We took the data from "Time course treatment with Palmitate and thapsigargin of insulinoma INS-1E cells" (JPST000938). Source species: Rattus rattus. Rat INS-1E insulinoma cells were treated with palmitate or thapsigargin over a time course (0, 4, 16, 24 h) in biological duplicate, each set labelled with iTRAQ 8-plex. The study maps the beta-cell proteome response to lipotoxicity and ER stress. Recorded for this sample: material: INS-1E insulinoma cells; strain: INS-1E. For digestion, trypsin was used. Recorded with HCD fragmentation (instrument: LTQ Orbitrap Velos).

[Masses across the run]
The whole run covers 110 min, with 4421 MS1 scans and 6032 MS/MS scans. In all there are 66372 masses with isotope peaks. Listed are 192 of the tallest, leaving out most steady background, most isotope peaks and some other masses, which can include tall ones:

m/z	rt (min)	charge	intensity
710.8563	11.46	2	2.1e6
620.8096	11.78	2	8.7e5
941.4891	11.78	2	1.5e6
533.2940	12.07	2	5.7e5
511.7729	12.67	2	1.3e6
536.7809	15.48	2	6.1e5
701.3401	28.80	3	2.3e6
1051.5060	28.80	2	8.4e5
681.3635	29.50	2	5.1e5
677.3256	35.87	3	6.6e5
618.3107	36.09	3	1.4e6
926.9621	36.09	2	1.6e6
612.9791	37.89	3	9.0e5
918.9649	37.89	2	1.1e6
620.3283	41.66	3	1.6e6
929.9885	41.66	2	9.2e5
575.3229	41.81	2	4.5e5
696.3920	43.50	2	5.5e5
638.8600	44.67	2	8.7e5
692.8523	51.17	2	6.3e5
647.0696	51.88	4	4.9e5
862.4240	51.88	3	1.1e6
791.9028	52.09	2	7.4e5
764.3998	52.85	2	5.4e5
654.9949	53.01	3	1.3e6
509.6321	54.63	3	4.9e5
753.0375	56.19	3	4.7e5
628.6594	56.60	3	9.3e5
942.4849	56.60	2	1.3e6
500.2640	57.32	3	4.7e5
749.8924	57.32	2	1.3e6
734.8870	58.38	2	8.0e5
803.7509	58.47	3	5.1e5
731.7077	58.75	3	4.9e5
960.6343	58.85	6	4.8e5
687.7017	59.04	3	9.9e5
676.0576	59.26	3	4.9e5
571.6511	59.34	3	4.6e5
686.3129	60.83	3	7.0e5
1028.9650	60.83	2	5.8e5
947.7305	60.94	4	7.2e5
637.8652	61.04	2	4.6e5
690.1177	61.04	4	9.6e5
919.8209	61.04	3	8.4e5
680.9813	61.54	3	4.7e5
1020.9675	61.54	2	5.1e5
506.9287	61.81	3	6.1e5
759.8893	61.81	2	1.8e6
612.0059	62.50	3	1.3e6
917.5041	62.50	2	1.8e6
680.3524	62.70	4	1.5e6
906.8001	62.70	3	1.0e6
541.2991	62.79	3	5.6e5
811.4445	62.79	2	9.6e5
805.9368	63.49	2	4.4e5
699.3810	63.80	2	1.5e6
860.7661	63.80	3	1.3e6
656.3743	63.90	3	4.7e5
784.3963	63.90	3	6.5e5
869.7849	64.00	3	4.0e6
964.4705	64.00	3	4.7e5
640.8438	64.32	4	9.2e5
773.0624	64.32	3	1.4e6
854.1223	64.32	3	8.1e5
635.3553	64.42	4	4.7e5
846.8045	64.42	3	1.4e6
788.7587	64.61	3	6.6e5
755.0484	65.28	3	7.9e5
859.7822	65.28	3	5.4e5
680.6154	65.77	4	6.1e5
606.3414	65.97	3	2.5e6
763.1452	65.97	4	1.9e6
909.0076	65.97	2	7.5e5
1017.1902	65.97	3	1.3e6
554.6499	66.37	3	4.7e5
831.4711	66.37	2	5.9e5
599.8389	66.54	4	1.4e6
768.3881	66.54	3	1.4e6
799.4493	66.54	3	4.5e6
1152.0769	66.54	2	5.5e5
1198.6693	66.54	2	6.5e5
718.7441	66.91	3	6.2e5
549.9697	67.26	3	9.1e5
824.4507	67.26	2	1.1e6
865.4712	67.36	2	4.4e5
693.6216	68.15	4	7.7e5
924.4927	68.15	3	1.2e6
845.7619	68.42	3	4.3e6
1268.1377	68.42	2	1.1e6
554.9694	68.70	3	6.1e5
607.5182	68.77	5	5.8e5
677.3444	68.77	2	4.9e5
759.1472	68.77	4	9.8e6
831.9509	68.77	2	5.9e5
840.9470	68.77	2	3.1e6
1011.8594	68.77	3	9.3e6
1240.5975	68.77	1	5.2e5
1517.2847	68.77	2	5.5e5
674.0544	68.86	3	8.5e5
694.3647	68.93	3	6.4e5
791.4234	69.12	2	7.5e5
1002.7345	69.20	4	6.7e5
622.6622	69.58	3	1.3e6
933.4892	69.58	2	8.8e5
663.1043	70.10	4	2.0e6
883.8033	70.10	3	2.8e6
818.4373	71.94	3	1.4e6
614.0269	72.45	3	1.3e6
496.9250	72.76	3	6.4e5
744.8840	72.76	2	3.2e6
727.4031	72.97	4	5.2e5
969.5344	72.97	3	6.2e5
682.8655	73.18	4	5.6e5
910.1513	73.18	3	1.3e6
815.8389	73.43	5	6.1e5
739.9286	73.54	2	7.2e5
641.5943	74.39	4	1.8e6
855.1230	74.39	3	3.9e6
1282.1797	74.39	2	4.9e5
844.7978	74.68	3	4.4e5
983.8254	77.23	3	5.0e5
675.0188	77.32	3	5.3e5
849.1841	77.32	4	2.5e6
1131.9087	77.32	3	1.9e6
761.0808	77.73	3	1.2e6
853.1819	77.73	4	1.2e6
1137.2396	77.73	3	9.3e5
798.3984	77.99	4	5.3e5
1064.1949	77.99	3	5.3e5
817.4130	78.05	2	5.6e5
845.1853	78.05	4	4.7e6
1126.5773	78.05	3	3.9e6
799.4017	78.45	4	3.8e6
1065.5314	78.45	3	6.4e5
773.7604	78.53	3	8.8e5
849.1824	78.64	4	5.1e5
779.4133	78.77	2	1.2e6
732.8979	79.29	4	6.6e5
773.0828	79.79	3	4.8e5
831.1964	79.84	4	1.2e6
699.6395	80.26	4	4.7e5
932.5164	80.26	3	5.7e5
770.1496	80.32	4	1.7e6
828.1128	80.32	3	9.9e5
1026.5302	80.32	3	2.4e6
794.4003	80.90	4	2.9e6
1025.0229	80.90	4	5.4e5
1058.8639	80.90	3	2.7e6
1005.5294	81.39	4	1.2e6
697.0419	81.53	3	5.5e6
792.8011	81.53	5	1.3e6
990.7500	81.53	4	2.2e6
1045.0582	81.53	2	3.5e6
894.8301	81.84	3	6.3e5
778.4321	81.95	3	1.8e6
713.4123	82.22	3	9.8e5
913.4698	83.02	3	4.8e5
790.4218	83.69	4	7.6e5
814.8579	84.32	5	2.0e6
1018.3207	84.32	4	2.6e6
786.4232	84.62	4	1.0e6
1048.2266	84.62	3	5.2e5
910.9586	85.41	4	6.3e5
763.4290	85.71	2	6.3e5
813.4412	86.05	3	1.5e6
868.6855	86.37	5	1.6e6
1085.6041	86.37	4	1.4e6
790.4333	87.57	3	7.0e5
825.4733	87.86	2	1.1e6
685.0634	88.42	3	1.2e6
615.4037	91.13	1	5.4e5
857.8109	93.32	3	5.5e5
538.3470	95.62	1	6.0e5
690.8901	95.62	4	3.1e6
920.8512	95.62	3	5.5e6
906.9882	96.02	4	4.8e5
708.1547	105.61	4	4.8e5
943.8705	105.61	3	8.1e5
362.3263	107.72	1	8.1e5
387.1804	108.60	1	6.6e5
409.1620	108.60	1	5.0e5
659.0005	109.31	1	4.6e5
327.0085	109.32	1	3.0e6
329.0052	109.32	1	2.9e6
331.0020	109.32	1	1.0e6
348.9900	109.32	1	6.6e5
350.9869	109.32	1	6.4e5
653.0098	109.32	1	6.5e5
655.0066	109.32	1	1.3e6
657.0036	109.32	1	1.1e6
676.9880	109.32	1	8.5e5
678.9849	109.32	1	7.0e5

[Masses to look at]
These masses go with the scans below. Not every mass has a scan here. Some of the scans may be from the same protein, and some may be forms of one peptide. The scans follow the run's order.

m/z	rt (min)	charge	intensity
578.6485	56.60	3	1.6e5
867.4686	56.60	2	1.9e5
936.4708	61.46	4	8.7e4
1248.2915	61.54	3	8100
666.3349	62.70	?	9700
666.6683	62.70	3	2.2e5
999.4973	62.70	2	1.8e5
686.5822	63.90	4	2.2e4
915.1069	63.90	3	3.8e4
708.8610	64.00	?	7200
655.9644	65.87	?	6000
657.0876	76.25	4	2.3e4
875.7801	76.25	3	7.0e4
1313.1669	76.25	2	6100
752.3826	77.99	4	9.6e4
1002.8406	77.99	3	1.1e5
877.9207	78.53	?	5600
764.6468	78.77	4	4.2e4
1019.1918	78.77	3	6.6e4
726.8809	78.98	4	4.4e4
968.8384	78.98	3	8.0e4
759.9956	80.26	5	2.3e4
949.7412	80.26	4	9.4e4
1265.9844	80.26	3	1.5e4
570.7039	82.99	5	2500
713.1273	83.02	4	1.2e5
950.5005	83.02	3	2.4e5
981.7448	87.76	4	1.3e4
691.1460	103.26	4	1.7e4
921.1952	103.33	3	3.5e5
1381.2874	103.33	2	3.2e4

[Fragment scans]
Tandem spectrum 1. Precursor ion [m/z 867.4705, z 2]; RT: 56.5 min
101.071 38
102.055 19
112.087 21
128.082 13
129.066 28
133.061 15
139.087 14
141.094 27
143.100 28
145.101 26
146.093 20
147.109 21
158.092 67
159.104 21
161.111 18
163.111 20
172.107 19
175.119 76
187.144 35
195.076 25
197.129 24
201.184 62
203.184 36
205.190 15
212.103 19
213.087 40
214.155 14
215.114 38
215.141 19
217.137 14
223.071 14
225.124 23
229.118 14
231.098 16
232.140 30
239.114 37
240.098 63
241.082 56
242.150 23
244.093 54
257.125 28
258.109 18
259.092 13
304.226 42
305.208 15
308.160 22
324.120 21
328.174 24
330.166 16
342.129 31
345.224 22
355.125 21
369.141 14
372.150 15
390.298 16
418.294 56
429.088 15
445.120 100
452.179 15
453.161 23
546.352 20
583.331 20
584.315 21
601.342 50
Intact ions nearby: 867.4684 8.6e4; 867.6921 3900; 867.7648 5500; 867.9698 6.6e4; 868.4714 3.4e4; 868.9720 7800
Peptide: [iTRAQ8plex]-LQEETLDQQLGR - 0.99
From: NPC intracellular cholesterol transporter 1 (Npc1, G3V7K5, Rattus norvegicus)
Peaks accounted for: 101.071: immonium Q | 102.055: immonium E | 112.087: immonium R-NH3 | 158.092: y_1-NH3 | 175.119: y_1 | 215.114: y_2-NH3 | 232.140: y_2 | 305.208: whole tag | 330.166: int. TLD | 345.224: y_3 | 372.150: int. DQQ | 390.298: a_1 | 418.294: b_1 | 546.352: b_2 | 584.315: y_5-NH3 | 601.342: y_5

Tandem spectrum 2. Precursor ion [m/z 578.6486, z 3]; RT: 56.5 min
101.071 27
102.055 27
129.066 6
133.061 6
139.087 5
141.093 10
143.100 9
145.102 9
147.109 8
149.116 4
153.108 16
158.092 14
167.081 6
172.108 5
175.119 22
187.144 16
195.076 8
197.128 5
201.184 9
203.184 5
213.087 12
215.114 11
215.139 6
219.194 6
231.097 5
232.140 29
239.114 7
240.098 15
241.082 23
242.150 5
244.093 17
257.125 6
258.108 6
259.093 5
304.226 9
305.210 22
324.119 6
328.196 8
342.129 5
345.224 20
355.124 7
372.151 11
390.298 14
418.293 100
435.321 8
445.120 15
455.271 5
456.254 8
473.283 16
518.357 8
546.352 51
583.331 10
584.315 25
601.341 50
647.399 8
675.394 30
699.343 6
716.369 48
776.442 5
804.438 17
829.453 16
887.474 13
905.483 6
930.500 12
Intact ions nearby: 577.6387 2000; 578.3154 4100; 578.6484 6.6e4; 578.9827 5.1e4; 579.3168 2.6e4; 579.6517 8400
Same neutral mass as scan 1, at another charge and at about the same time. Shared peaks include scan 1's b_1, b_2, y_1, y_2, y_3 and y_5.
Peptide: [iTRAQ8plex]-LQEETLDQQLGR - 0.99
From: NPC intracellular cholesterol transporter 1 (Npc1, G3V7K5, Rattus norvegicus)
Peaks accounted for: 101.071: immonium Q | 102.055: immonium E | 158.092: y_1-NH3 | 175.119: y_1 | 187.144: int. TL-CO | 197.128: int. TL-H2O | 213.087: int. ET-H2O | 215.114: y_2-NH3 | 215.139: int. TL | 231.097: int. ET | 232.140: y_2 | 240.098: int. QE-H2O | 241.082: int. EE-H2O | 242.150: int. QL | 244.093: int. DQ | 257.125: int. QQ | 258.108: int. QE | 259.093: int. EE | 305.210: whole tag | 328.196: y_3-NH3 | 345.224: y_3 | 372.151: int. DQQ | 390.298: a_1 | 418.293: b_1 | 455.271: y_4-H2O | 456.254: y_4-NH3 | 473.283: y_4 | 518.357: a_2 | 546.352: b_2 | 584.315: y_5-NH3 | 601.341: y_5 | 647.399: a_3 | 675.394: b_3 | 699.343: y_6-NH3 | 716.369: y_6 | 776.442: a_4 | 804.438: b_4 | 829.453: y_7 | 887.474: b_5-H2O | 905.483: b_5 | 930.500: y_8

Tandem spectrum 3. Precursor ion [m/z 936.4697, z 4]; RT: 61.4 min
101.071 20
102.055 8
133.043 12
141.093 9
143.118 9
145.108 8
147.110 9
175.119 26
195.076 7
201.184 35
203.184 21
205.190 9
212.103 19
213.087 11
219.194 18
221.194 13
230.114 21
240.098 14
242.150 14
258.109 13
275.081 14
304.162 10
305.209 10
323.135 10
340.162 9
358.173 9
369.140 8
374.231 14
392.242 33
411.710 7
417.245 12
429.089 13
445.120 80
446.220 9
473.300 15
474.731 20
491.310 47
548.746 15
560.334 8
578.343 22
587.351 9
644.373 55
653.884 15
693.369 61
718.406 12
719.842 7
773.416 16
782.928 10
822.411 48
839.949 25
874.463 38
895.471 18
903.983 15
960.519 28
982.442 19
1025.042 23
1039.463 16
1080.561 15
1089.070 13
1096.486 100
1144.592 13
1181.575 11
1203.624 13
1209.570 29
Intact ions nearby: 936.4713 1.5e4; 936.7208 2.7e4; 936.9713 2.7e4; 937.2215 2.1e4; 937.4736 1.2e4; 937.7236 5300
Peptide: [iTRAQ8plex]-SVSDEC[Carbamidomethyl]GGLQTQQELQNEEK[iTRAQ8plex]TEGGLLER - 0.99
From: Probable ATP-dependent RNA helicase DDX52 (A1EC68, Rattus norvegicus)
Peaks accounted for: 101.071: immonium Q | 102.055: immonium E | 133.043: immonium C(cam) | 175.119: y_1 | 212.103: int. QT-H2O | 230.114: int. QT | 240.098: int. QE-H2O | 242.150: int. LQ | 258.109: int. QE | 275.081: int. C[Carbamidomethyl]GG | 304.162: y_2 | 305.209: whole tag | 340.162: int. QTQ-H2O | 358.173: int. QTQ | 392.242: b_1 | 417.245: y_3 | 473.300: b_2-H2O | 491.310: b_2 | 560.334: b_3-H2O | 578.343: b_3 | 587.351: y_5 | 644.373: y_6 | 653.884: y_9++ | 693.369: b_4 | 718.406: y_10++ | 773.416: y_7 | 782.928: y_11++ | 822.411: b_5 | 839.949: y_12++ | 874.463: y_8 | 895.471: y_13-NH3++ | 903.983: y_13++ | 960.519: y_14++ | 982.442: b_6 | 1025.042: y_15++ | 1039.463: b_7 | 1080.561: y_16-NH3++ | 1089.070: y_16++ | 1096.486: b_8 | 1144.592: y_17-NH3++ | 1181.575: a_9 | 1203.624: y_18++ | 1209.570: b_9

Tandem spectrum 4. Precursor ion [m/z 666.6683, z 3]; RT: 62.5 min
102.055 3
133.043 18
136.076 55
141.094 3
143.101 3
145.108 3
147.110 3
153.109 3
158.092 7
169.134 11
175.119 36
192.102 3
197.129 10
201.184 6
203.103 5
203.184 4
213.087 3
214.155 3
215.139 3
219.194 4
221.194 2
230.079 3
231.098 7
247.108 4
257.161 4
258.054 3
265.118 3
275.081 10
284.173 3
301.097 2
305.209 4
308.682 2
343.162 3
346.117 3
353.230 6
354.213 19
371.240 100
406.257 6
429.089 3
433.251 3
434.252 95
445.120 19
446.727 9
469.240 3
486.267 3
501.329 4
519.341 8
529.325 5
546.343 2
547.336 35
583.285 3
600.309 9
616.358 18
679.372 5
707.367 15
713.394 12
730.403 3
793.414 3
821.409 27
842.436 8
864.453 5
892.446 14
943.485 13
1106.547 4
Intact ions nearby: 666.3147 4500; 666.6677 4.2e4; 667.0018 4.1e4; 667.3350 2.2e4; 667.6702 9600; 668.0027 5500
Peptide: [iTRAQ8plex]-EIC[Carbamidomethyl]NAYTELNDPVR - 0.99
From: Lysine--tRNA ligase (Kars1, Q5XIM7, Rattus norvegicus)
Peaks accounted for: 102.055: immonium E | 133.043: immonium C(cam) | 136.076: immonium Y | 158.092: y_1-NH3 | 169.134: int. PV-CO | 175.119: y_1 | 197.129: int. PV | 203.103: int. TE-CO | 213.087: int. DP | 230.079: int. ND | 231.098: int. TE | 247.108: int. YT-H2O | 257.161: y_2-NH3 | 265.118: int. YT | 275.081: int. C[Carbamidomethyl]N | 305.209: whole tag | 343.162: int. LND | 346.117: int. C[Carbamidomethyl]NA | 353.230: y_3-H2O | 354.213: y_3-NH3 | 371.240: y_3 | 406.257: a_1 | 434.252: b_1 | 469.240: y_4-NH3 | 486.267: y_4 | 519.341: a_2 | 529.325: b_2-H2O | 547.336: b_2 | 583.285: y_5-NH3 | 600.309: y_5 | 679.372: a_3 | 707.367: b_3 | 713.394: y_6 | 793.414: a_4 | 821.409: b_4 | 842.436: y_7 | 864.453: a_5 | 892.446: b_5 | 943.485: y_8 | 1106.547: y_9

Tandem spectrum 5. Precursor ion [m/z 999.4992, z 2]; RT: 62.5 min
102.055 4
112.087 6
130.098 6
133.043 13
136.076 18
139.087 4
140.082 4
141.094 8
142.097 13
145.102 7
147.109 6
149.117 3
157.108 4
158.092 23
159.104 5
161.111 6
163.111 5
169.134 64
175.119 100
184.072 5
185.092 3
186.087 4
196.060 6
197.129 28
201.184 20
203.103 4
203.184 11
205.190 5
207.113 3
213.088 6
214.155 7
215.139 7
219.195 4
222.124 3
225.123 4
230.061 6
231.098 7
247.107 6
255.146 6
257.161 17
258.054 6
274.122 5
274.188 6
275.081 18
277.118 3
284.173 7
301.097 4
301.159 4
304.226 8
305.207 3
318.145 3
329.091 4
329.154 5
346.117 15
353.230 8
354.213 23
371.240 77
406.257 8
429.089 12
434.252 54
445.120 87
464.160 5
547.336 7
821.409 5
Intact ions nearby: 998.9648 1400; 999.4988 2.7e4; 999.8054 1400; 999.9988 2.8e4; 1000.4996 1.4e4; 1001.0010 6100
The same neutral mass as scan 4, in a different charge state and at about the same time. Shared peaks include scan 4's b_1, b_2, b_4, y_1 and y_3.
Peptide: [iTRAQ8plex]-EIC[Carbamidomethyl]NAYTELNDPVR - 0.90
From: Lysine--tRNA ligase (Kars1, Q5XIM7, Rattus norvegicus)
Peaks accounted for: 102.055: immonium E | 112.087: immonium R-NH3 | 133.043: immonium C(cam) | 136.076: immonium Y | 157.108: y_1-H2O | 158.092: y_1-NH3 | 169.134: int. PV-CO | 175.119: y_1 | 185.092: int. DP-CO | 186.087: int. NA | 197.129: int. PV | 203.103: int. TE-CO | 213.088: int. DP | 231.098: int. TE | 257.161: y_2-NH3 | 274.122: int. IC[Carbamidomethyl] | 274.188: y_2 | 275.081: int. C[Carbamidomethyl]N | 305.207: whole tag | 346.117: int. C[Carbamidomethyl]NA | 353.230: y_3-H2O | 354.213: y_3-NH3 | 371.240: y_3 | 406.257: a_1 | 434.252: b_1 | 547.336: b_2 | 821.409: b_4

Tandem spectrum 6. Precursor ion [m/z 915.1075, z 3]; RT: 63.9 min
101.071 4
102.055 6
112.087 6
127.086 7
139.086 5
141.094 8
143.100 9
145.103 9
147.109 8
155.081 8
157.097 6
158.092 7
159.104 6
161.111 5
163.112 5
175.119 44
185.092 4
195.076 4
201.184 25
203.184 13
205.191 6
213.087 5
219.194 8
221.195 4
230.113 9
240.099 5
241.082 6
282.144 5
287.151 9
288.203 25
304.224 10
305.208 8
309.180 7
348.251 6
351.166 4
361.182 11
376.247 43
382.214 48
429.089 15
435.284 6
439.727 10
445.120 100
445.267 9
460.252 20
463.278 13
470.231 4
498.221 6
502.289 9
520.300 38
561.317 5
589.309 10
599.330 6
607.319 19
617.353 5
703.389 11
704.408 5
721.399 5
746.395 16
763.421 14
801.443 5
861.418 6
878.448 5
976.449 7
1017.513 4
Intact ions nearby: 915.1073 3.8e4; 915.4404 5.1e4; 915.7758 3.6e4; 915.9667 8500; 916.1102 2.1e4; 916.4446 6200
Peptide: [iTRAQ8plex]-ASGPPSSETQEEFVDDFRVGER - 0.99
From: CAP-Gly domain-containing linker protein 1 (Clip1, Q9JK25, Rattus norvegicus)
Peaks accounted for: 101.071: immonium Q | 102.055: immonium E | 112.087: immonium R-NH3 | 127.086: int. GP-CO | 155.081: int. GP | 157.097: int. VG | 158.092: y_1-NH3 | 175.119: y_1 | 185.092: int. PS | 230.113: int. TQ | 282.144: int. PPS | 305.208: whole tag | 348.251: a_1 | 361.182: y_3 | 376.247: b_1 | 382.214: y_6++ | 435.284: a_2 | 439.727: y_7++ | 445.267: b_2-H2O | 460.252: y_4 | 463.278: b_2 | 498.221: int. PPSSE | 502.289: b_3-H2O | 520.300: b_3 | 617.353: b_4 | 746.395: y_6-NH3 | 763.421: y_6 | 801.443: b_6 | 861.418: y_7-NH3 | 878.448: y_7 | 976.449: y_8-NH3 | 1017.513: b_8

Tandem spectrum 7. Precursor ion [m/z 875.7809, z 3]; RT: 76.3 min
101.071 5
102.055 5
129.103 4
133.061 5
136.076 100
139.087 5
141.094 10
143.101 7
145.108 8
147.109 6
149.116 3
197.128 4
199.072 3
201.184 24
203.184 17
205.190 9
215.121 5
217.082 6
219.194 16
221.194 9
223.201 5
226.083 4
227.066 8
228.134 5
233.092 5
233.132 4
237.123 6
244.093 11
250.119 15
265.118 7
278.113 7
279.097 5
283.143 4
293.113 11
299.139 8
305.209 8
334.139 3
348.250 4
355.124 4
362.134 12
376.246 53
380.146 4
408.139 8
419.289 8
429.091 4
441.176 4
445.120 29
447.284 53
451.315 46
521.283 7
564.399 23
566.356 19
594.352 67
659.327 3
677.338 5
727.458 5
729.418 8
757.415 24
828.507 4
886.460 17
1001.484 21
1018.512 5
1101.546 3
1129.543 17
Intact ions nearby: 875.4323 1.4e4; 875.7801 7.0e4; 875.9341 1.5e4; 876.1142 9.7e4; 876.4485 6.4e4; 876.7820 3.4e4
Peptide: [iTRAQ8plex]-AAFYEDQINYYDTYIK[iTRAQ8plex] - 0.99
From: IQ motif containing GTPase activating protein 2 (Iqgap2, A0A8I6AM38, Rattus norvegicus)
Peaks accounted for: 101.071: immonium Q | 102.055: immonium E | 136.076: immonium Y | 199.072: int. DT-H2O | 217.082: int. DT | 228.134: int. IN | 237.123: int. TY-CO | 244.093: int. DQ | 250.119: int. NY-CO | 265.118: int. TY | 278.113: int. NY | 279.097: int. YD | 293.113: int. YE | 305.209: whole tag | 348.250: a_1 | 362.134: int. YDT-H2O | 376.246: b_1 | 380.146: int. YDT | 408.139: int. YED | 419.289: a_2 | 441.176: int. NYY | 447.284: b_2 | 451.315: y_1 | 564.399: y_2 | 566.356: a_3 | 594.352: b_3 | 727.458: y_3 | 729.418: a_4 | 757.415: b_4 | 828.507: y_4 | 886.460: b_5 | 1001.484: b_6 | 1101.546: a_7 | 1129.543: b_7

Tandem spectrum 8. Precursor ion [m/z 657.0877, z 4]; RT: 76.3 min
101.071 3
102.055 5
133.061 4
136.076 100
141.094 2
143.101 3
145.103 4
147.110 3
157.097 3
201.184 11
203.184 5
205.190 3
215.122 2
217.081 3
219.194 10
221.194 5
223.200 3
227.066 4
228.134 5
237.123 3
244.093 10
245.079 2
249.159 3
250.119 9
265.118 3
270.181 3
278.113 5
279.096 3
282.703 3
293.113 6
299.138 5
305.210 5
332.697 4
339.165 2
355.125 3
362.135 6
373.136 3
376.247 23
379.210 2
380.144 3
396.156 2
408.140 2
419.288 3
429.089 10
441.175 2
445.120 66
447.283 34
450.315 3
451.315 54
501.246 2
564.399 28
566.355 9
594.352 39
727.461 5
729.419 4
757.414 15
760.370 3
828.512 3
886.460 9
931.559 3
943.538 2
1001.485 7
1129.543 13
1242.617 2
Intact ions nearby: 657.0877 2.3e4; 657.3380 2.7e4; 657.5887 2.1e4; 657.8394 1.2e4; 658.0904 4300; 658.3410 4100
The same neutral mass as scan 7, in a different charge state and at about the same time. Recurring here: that scan's b_4, b_5, b_6, b_7, y_1, y_2, y_3 and y_4.
Peptide: [iTRAQ8plex]-AAFYEDQINYYDTYIK[iTRAQ8plex] - 0.99
From: IQ motif containing GTPase activating protein 2 (Iqgap2, A0A8I6AM38, Rattus norvegicus)
Peaks accounted for: 101.071: immonium Q | 102.055: immonium E | 136.076: immonium Y | 217.081: int. DT | 227.066: int. ED-H2O | 228.134: int. IN | 237.123: int. TY-CO | 244.093: int. DQ | 245.079: int. ED | 250.119: int. NY-CO | 265.118: int. TY | 278.113: int. NY | 279.096: int. YD | 282.703: y_2++ | 293.113: int. YE | 305.210: whole tag | 355.125: int. EDQ-H2O | 362.135: int. YDT-H2O | 373.136: int. EDQ | 376.247: b_1 | 380.144: int. YDT | 408.140: int. YED | 419.288: a_2 | 441.175: int. NYY | 447.283: b_2 | 451.315: y_1 | 564.399: y_2 | 566.355: a_3 | 594.352: b_3 | 727.461: y_3 | 729.419: a_4 | 757.414: b_4 | 828.512: y_4 | 886.460: b_5 | 943.538: y_5 | 1001.485: b_6 | 1129.543: b_7 | 1242.617: b_8

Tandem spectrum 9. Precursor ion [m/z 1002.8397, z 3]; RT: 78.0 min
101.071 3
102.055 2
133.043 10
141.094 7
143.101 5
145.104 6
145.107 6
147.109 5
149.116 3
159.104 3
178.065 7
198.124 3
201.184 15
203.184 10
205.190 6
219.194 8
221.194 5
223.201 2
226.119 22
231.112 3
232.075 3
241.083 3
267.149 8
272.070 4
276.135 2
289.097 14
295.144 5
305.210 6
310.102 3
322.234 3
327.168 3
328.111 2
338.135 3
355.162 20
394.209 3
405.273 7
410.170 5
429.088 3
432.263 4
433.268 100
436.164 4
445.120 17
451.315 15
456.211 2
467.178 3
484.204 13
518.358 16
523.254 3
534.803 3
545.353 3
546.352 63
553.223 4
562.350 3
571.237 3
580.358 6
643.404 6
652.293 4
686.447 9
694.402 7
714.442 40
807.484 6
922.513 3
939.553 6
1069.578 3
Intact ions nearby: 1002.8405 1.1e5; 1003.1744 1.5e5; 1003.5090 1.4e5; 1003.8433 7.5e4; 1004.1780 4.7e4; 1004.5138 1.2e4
Peptide: [iTRAQ8plex]-QIPAPQEESAC[Carbamidomethyl]QFFFDLNEK[iTRAQ8plex] - 0.99
From: CWF19-like protein 1 (Cwf19l1, A6JHE9, Rattus norvegicus)
Peaks accounted for: 101.071: immonium Q | 102.055: immonium E | 133.043: immonium C(cam) | 198.124: int. PQ-CO | 226.119: int. PQ | 232.075: int. AC[Carbamidomethyl] | 267.149: int. FF-CO | 276.135: int. QF | 289.097: int. C[Carbamidomethyl]Q | 295.144: int. FF | 305.210: whole tag | 355.162: int. PQE | 394.209: int. PAPQ | 405.273: a_1 | 410.170: int. FFD | 433.268: b_1 | 436.164: int. C[Carbamidomethyl]QF | 451.315: y_1 | 484.204: int. PQEE | 518.358: a_2 | 523.254: int. FFDL | 546.352: b_2 | 562.350: y_2-H2O | 571.237: int. PQEES | 580.358: y_2 | 643.404: b_3 | 652.293: int. PAPQEE | 686.447: a_4 | 694.402: y_3 | 714.442: b_4 | 807.484: y_4 | 922.513: y_5 | 939.553: b_6 | 1069.578: y_6

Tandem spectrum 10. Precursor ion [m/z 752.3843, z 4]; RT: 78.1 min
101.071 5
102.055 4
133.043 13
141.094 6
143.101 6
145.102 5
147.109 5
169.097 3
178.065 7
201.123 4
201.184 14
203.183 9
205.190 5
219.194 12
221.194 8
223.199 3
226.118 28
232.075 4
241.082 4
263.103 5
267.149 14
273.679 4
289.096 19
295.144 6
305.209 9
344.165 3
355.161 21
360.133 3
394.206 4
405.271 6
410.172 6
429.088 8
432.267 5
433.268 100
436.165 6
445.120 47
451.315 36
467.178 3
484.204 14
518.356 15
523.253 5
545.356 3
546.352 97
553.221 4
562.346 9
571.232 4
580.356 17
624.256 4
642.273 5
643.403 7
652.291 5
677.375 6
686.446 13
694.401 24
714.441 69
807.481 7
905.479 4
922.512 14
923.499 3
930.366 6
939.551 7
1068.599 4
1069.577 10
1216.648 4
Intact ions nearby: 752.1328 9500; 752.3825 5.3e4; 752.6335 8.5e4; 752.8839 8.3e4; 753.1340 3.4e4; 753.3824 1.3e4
The same neutral mass as scan 9, at another charge and at about the same time. Recurring here: scan 9's b_4, b_6, y_1, y_2, y_3, y_4, y_5 and y_6.
Peptide: [iTRAQ8plex]-QIPAPQEESAC[Carbamidomethyl]QFFFDLNEK[iTRAQ8plex] - 0.99
From: CWF19-like protein 1 (Cwf19l1, A6JHE9, Rattus norvegicus)
Peaks accounted for: 101.071: immonium Q | 102.055: immonium E | 133.043: immonium C(cam) | 169.097: int. PA | 226.118: int. PQ | 232.075: int. AC[Carbamidomethyl] | 263.103: int. FD | 267.149: int. FF-CO | 289.096: int. C[Carbamidomethyl]Q | 295.144: int. FF | 305.209: whole tag | 355.161: int. PQE | 360.133: int. AC[Carbamidomethyl]Q | 394.206: int. PAPQ | 405.271: a_1 | 410.172: int. FFD | 433.268: b_1 | 436.165: int. C[Carbamidomethyl]QF | 451.315: y_1 | 484.204: int. PQEE | 518.356: a_2 | 523.253: int. FFDL | 546.352: b_2 | 562.346: y_2-H2O | 571.232: int. PQEES | 580.356: y_2 | 642.273: int. PQEESA | 643.403: b_3 | 652.291: int. PAPQEE | 677.375: y_3-NH3 | 686.446: a_4 | 694.401: y_3 | 714.441: b_4 | 807.481: y_4 | 905.479: y_5-NH3 | 922.512: y_5 | 939.551: b_6 | 1068.599: b_7 | 1069.577: y_6 | 1216.648: y_7

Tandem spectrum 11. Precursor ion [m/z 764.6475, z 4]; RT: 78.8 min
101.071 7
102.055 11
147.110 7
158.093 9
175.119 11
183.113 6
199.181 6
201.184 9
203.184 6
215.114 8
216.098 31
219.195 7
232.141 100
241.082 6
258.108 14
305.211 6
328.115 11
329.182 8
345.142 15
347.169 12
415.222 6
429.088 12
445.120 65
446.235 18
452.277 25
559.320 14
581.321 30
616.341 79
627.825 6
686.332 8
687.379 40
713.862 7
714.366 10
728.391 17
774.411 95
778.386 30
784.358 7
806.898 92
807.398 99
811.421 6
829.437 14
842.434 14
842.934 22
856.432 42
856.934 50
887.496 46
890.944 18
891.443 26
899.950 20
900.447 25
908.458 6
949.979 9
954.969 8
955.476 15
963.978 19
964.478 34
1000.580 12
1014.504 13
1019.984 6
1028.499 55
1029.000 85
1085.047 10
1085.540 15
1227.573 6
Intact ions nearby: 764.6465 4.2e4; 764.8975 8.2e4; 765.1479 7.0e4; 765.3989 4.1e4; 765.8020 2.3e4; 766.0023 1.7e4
Peptide: [iTRAQ8plex]-FEFTPGRDTAEGVSQELISAGLVDGR - 0.99
From: Serine/threonine-protein kinase OSR1 (Oxsr1, A0A8I5ZNK2, Rattus norvegicus)
Peaks accounted for: 101.071: immonium Q | 102.055: immonium E | 158.093: y_1-NH3 | 175.119: y_1 | 215.114: y_2-NH3 | 216.098: int. SQ | 232.141: y_2 | 258.108: int. QE | 305.211: whole tag | 329.182: int. ISAG | 345.142: int. SQE | 347.169: y_3 | 446.235: y_4 | 452.277: b_1 | 559.320: y_5 | 581.321: b_2 | 616.341: y_6 | 627.825: b_8++ | 687.379: y_7 | 713.862: b_10++ | 714.366: b_10++ iso1 | 728.391: b_3 | 774.411: y_8 | 778.386: b_11++ | 806.898: b_12++ | 807.398: b_12++ iso1 | 811.421: b_4-H2O | 829.437: b_4 | 842.434: y_17-NH3++ | 842.934: y_17-NH3++ iso1 | 856.432: b_13++ | 856.934: b_13++ iso1 | 887.496: y_9 | 890.944: b_14-H2O++ | 891.443: b_14-NH3++ | 899.950: b_14++ | 900.447: b_14++ iso1 | 949.979: y_19-H2O++ | 954.969: b_15-H2O++ | 955.476: b_15-H2O++ iso1 | 963.978: b_15++ | 964.478: b_15++ iso1 | 1000.580: y_10 | 1019.984: b_16-NH3++ | 1028.499: b_16++ | 1029.000: b_16++ iso1 | 1085.047: b_17++ | 1085.540: b_17++ iso1

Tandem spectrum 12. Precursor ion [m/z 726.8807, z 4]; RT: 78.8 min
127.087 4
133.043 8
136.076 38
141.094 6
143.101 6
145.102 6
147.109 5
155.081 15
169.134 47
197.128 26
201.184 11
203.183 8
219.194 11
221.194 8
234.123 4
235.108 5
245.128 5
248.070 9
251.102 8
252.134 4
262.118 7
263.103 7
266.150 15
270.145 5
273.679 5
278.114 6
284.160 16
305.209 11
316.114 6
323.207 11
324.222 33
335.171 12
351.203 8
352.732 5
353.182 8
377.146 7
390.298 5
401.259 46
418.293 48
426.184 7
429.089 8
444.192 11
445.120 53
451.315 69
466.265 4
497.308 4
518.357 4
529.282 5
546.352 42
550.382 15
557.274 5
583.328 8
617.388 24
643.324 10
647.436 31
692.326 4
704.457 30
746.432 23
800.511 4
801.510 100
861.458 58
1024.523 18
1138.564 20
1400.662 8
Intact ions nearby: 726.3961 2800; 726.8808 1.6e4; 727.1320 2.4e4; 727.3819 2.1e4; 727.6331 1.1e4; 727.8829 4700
Peptide: [iTRAQ8plex]-LQAEDYNFDFPVSC[Carbamidomethyl]LPGPVK[iTRAQ8plex] - 0.99
From: Sphingomyelin phosphodiesterase 4 (Smpd4, A0A8I6B4V4, Rattus norvegicus)
Peaks accounted for: 127.087: int. PG-CO | 133.043: immonium C(cam) | 136.076: immonium Y | 155.081: int. PG | 169.134: int. PV-CO | 197.128: int. PV | 234.123: int. NF-CO | 235.108: int. FD-CO | 245.128: int. FP | 248.070: int. SC[Carbamidomethyl] | 252.134: int. PGP | 262.118: int. NF | 263.103: int. FD | 266.150: int. PVS-H2O | 278.114: int. YN | 284.160: int. PVS | 305.209: whole tag | 316.114: int. AED | 324.222: y_3++ | 351.203: int. PGPV | 352.732: y_4++ | 377.146: int. NFD | 390.298: a_1 | 401.259: y_5++ | 418.293: b_1 | 444.192: int. PVSC[Carbamidomethyl] | 451.315: y_1 | 518.357: a_2 | 546.352: b_2 | 550.382: y_2 | 557.274: int. PVSC[Carbamidomethyl]L | 617.388: b_3 | 647.436: y_3 | 704.457: y_4 | 746.432: b_4 | 801.510: y_5 | 861.458: b_5 | 1024.523: b_6 | 1138.564: b_7 | 1400.662: b_9

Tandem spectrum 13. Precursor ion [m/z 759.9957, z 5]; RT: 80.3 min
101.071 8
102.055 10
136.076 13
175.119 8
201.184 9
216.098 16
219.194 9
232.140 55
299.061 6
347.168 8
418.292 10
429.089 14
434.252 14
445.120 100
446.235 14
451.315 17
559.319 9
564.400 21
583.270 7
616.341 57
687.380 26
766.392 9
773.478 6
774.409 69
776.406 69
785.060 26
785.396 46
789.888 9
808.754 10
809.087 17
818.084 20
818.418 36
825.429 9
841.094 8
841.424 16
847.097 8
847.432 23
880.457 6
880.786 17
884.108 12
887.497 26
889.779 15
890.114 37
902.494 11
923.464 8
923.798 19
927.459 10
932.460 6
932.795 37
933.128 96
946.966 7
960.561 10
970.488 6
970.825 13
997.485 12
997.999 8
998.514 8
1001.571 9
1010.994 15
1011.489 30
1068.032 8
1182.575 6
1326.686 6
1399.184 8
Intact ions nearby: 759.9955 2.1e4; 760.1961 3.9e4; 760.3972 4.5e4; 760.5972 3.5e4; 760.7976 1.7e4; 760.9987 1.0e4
Compared with scan 11, this peptide measures about 740.38 Da heavier. Shared peaks include that scan's y_2, y_3, y_4, y_5, y_6, y_7, y_8 and y_9.
Peptide: [iTRAQ8plex]-ELNDIRFEFTPGRDTAEGVSQELISAGLVDGR - 0.99
From: Serine/threonine-protein kinase OSR1 (Oxsr1, A0A8I5ZNK2, Rattus norvegicus)
Peaks accounted for: 101.071: immonium Q | 102.055: immonium E | 175.119: y_1 | 216.098: int. SQ | 232.140: y_2 | 347.168: y_3 | 434.252: b_1 | 446.235: y_4 | 559.319: y_5 | 616.341: y_6 | 687.380: y_7 | 774.409: y_8 | 776.406: b_4 | 785.060: b_18+++ | 785.396: b_18+++ iso1 | 818.084: b_19+++ | 818.418: b_19+++ iso1 | 825.429: b_11-NH3++ | 847.097: b_20+++ | 847.432: b_20+++ iso1 | 887.497: y_9 | 889.779: b_21+++ | 890.114: b_21+++ iso1 | 932.795: b_22+++ | 933.128: b_22+++ iso1 | 970.488: b_23+++ | 970.825: b_23+++ iso1

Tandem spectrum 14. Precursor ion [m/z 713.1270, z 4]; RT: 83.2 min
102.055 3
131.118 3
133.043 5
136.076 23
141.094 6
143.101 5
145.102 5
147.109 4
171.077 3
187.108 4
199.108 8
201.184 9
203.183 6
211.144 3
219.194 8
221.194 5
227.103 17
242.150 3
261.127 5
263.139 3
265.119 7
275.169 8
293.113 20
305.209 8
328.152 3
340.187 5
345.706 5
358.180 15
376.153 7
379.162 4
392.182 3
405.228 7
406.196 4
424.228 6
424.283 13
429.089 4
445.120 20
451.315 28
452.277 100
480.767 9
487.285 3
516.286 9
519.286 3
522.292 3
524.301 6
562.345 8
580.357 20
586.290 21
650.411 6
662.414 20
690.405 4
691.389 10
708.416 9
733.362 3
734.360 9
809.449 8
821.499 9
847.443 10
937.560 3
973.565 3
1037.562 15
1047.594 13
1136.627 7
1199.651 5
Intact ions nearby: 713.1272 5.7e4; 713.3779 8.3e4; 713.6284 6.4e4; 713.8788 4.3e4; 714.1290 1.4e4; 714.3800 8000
Peptide: [iTRAQ8plex]-FPLM[Oxidation]LDVYELC[Carbamidomethyl]TPELQEK[iTRAQ8plex] - 0.99
From: Ubiquitin carboxyl-terminal hydrolase (Usp14, Q5U2N2, Rattus norvegicus)
Peaks accounted for: 102.055: immonium E | 133.043: immonium C(cam) | 136.076: immonium Y | 199.108: int. TP | 211.144: int. PL | 227.103: int. PE | 242.150: int. LQ | 261.127: int. LM[Oxidation] | 263.139: int. VY | 265.119: int. YE-CO | 293.113: int. YE | 305.209: whole tag | 328.152: int. TPE | 340.187: int. PEL | 345.706: y_3-H2O++ | 358.180: int. PLM[Oxidation] | 376.153: int. M[Oxidation]LD | 392.182: int. VYE | 406.196: int. YEL | 424.283: a_1 | 451.315: y_1 | 452.277: b_1 | 524.301: y_6++ | 562.345: y_2-H2O | 580.357: y_2 | 586.290: int. PLM[Oxidation]LD | 662.414: b_3 | 690.405: y_3-H2O | 691.389: y_3-NH3 | 708.416: y_3 | 809.449: b_4 | 821.499: y_4 | 973.565: b_6-CH4SO | 1037.562: b_6 | 1047.594: y_6 | 1136.627: b_7

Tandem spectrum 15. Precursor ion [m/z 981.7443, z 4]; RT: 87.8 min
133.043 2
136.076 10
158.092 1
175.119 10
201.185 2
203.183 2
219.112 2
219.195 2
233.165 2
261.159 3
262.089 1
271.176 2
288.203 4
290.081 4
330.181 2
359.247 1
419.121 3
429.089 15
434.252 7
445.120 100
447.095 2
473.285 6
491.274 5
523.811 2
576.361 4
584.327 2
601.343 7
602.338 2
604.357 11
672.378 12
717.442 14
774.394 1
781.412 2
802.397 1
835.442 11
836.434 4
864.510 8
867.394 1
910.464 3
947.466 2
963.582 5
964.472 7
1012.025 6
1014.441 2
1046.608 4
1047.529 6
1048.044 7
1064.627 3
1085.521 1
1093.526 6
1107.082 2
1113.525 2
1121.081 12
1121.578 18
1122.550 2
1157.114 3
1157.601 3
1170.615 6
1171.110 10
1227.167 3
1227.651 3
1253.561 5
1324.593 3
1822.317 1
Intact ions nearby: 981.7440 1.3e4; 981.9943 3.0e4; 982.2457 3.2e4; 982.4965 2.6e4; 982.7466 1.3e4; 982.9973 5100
Peptide: [iTRAQ8plex]-EGILFVTYPDGRPTGDAFVLFAC[Carbamidomethyl]EEYAQNALR - 0.99
From: Epithelial splicing regulatory protein 1 (Esrp1, B2RYD2, Rattus norvegicus)
Peaks accounted for: 133.043: immonium C(cam) | 136.076: immonium Y | 158.092: y_1-NH3 | 175.119: y_1 | 219.112: int. AF | 233.165: int. LF-CO | 261.159: int. LF | 262.089: int. C[Carbamidomethyl]E-CO | 271.176: y_2-NH3 | 288.203: y_2 | 290.081: int. C[Carbamidomethyl]E | 359.247: y_3 | 419.121: int. C[Carbamidomethyl]EE | 434.252: b_1 | 473.285: y_4 | 491.274: b_2 | 576.361: a_3 | 601.343: y_5 | 602.338: y_5 iso1 | 604.357: b_3 | 672.378: y_6 | 717.442: b_4 | 835.442: y_7 | 836.434: y_7 iso1 | 864.510: b_5 | 947.466: y_8-NH3 | 963.582: b_6 | 964.472: y_8 | 1012.025: b_16++ | 1046.608: b_7-H2O | 1047.529: b_17++ | 1048.044: b_17++ iso1 | 1064.627: b_7 | 1093.526: y_9 | 1121.081: b_18++ | 1121.578: b_18++ iso1 | 1170.615: b_19++ | 1171.110: b_19++ iso1 | 1227.167: b_20++ | 1227.651: b_20++ iso1 | 1253.561: y_10 | 1324.593: y_11

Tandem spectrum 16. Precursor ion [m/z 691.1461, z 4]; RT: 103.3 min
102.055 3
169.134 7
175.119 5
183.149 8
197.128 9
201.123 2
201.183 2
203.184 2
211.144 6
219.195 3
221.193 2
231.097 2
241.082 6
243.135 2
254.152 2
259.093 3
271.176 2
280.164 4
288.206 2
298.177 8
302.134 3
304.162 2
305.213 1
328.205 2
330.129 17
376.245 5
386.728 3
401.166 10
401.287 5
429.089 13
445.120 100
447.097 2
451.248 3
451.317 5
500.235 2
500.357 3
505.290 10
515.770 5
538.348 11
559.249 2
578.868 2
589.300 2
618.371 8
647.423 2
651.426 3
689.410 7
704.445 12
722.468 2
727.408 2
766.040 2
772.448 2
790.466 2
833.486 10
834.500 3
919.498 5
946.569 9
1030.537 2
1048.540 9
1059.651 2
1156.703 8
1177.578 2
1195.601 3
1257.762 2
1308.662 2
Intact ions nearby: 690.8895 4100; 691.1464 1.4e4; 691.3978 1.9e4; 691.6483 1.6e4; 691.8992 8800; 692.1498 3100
Peptide: [iTRAQ8plex]-AELATEEFLPVTPILEGFVILR - 0.99
From: 26S proteasome non-ATPase regulatory subunit 2 (Psmd2, Q4FZT9, Rattus norvegicus)
Peaks accounted for: 102.055: immonium E | 175.119: y_1 | 271.176: y_2-NH3 | 280.164: int. PVT-H2O | 288.206: y_2 | 298.177: int. PVT | 302.134: int. ATE | 304.162: int. GFV | 305.213: whole tag | 376.245: b_1 | 401.287: y_3 | 500.357: y_4 | 505.290: b_2 | 578.868: y_10++ | 618.371: b_3 | 647.423: y_5 | 689.410: b_4 | 704.445: y_6 | 772.448: b_5-H2O | 790.466: b_5 | 833.486: y_7 | 834.500: y_7 iso1 | 919.498: b_6 | 946.569: y_8 | 1030.537: b_7-H2O | 1048.540: b_7 | 1059.651: y_9 | 1156.703: y_10 | 1195.601: b_8 | 1257.762: y_11

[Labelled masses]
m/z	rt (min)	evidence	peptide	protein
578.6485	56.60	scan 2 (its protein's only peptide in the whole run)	[iTRAQ8plex]-LQEETLDQQLGR	Npc1 (rests on one peptide)
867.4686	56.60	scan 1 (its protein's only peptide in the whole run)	[iTRAQ8plex]-LQEETLDQQLGR	Npc1 (rests on one peptide)
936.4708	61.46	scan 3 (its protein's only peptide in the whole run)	[iTRAQ8plex]-SVSDEC[Carbamidomethyl]GGLQTQQELQNEEK[iTRAQ8plex]TEGGLLER	Probable ATP-dependent RNA helicase DDX52 (A1EC68) (rests on one peptide)
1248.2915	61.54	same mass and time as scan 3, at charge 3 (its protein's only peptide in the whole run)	[iTRAQ8plex]-SVSDEC[Carbamidomethyl]GGLQTQQELQNEEK[iTRAQ8plex]TEGGLLER	Probable ATP-dependent RNA helicase DDX52 (A1EC68) (rests on one peptide)
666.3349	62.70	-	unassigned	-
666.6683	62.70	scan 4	[iTRAQ8plex]-EIC[Carbamidomethyl]NAYTELNDPVR	Kars1
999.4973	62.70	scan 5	[iTRAQ8plex]-EIC[Carbamidomethyl]NAYTELNDPVR	Kars1
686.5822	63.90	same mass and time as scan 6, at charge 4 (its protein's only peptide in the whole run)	[iTRAQ8plex]-ASGPPSSETQEEFVDDFRVGER	Clip1 (rests on one peptide)
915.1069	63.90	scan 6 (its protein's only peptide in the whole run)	[iTRAQ8plex]-ASGPPSSETQEEFVDDFRVGER	Clip1 (rests on one peptide)
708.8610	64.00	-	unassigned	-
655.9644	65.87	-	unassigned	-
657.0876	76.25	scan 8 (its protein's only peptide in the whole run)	[iTRAQ8plex]-AAFYEDQINYYDTYIK[iTRAQ8plex]	Iqgap2 (rests on one peptide)
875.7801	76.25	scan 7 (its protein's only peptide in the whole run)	[iTRAQ8plex]-AAFYEDQINYYDTYIK[iTRAQ8plex]	Iqgap2 (rests on one peptide)
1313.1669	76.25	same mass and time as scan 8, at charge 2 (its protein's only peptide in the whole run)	[iTRAQ8plex]-AAFYEDQINYYDTYIK[iTRAQ8plex]	Iqgap2 (rests on one peptide)
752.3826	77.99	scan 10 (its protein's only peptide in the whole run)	[iTRAQ8plex]-QIPAPQEESAC[Carbamidomethyl]QFFFDLNEK[iTRAQ8plex]	Cwf19l1 (rests on one peptide)
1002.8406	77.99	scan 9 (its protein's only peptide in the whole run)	[iTRAQ8plex]-QIPAPQEESAC[Carbamidomethyl]QFFFDLNEK[iTRAQ8plex]	Cwf19l1 (rests on one peptide)
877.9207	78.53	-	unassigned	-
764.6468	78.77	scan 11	[iTRAQ8plex]-FEFTPGRDTAEGVSQELISAGLVDGR	Oxsr1
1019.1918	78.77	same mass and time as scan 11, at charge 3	[iTRAQ8plex]-FEFTPGRDTAEGVSQELISAGLVDGR	Oxsr1
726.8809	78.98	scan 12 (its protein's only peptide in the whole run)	[iTRAQ8plex]-LQAEDYNFDFPVSC[Carbamidomethyl]LPGPVK[iTRAQ8plex]	Smpd4 (rests on one peptide)
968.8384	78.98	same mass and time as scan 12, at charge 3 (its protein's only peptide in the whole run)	[iTRAQ8plex]-LQAEDYNFDFPVSC[Carbamidomethyl]LPGPVK[iTRAQ8plex]	Smpd4 (rests on one peptide)
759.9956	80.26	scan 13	[iTRAQ8plex]-ELNDIRFEFTPGRDTAEGVSQELISAGLVDGR	Oxsr1
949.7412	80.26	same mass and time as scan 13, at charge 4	[iTRAQ8plex]-ELNDIRFEFTPGRDTAEGVSQELISAGLVDGR	Oxsr1
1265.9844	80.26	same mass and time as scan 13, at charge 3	[iTRAQ8plex]-ELNDIRFEFTPGRDTAEGVSQELISAGLVDGR	Oxsr1
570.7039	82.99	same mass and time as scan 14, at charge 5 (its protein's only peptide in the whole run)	[iTRAQ8plex]-FPLM[Oxidation]LDVYELC[Carbamidomethyl]TPELQEK[iTRAQ8plex]	Usp14 (rests on one peptide)
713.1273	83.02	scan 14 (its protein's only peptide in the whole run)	[iTRAQ8plex]-FPLM[Oxidation]LDVYELC[Carbamidomethyl]TPELQEK[iTRAQ8plex]	Usp14 (rests on one peptide)
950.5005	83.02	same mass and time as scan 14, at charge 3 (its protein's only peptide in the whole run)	[iTRAQ8plex]-FPLM[Oxidation]LDVYELC[Carbamidomethyl]TPELQEK[iTRAQ8plex]	Usp14 (rests on one peptide)
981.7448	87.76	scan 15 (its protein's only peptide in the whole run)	[iTRAQ8plex]-EGILFVTYPDGRPTGDAFVLFAC[Carbamidomethyl]EEYAQNALR	Esrp1 (rests on one peptide)
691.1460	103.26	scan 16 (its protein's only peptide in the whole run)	[iTRAQ8plex]-AELATEEFLPVTPILEGFVILR	Psmd2 (rests on one peptide)
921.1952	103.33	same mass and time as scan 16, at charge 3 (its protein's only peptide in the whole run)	[iTRAQ8plex]-AELATEEFLPVTPILEGFVILR	Psmd2 (rests on one peptide)
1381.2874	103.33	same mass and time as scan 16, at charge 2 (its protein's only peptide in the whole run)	[iTRAQ8plex]-AELATEEFLPVTPILEGFVILR	Psmd2 (rests on one peptide)

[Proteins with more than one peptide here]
- Scans 11 and 13: 2 peptides of Serine/threonine-protein kinase OSR1 (Oxsr1, A0A8I5ZNK2, Rattus norvegicus). These scans cover residues 447-478 of its 528 residues.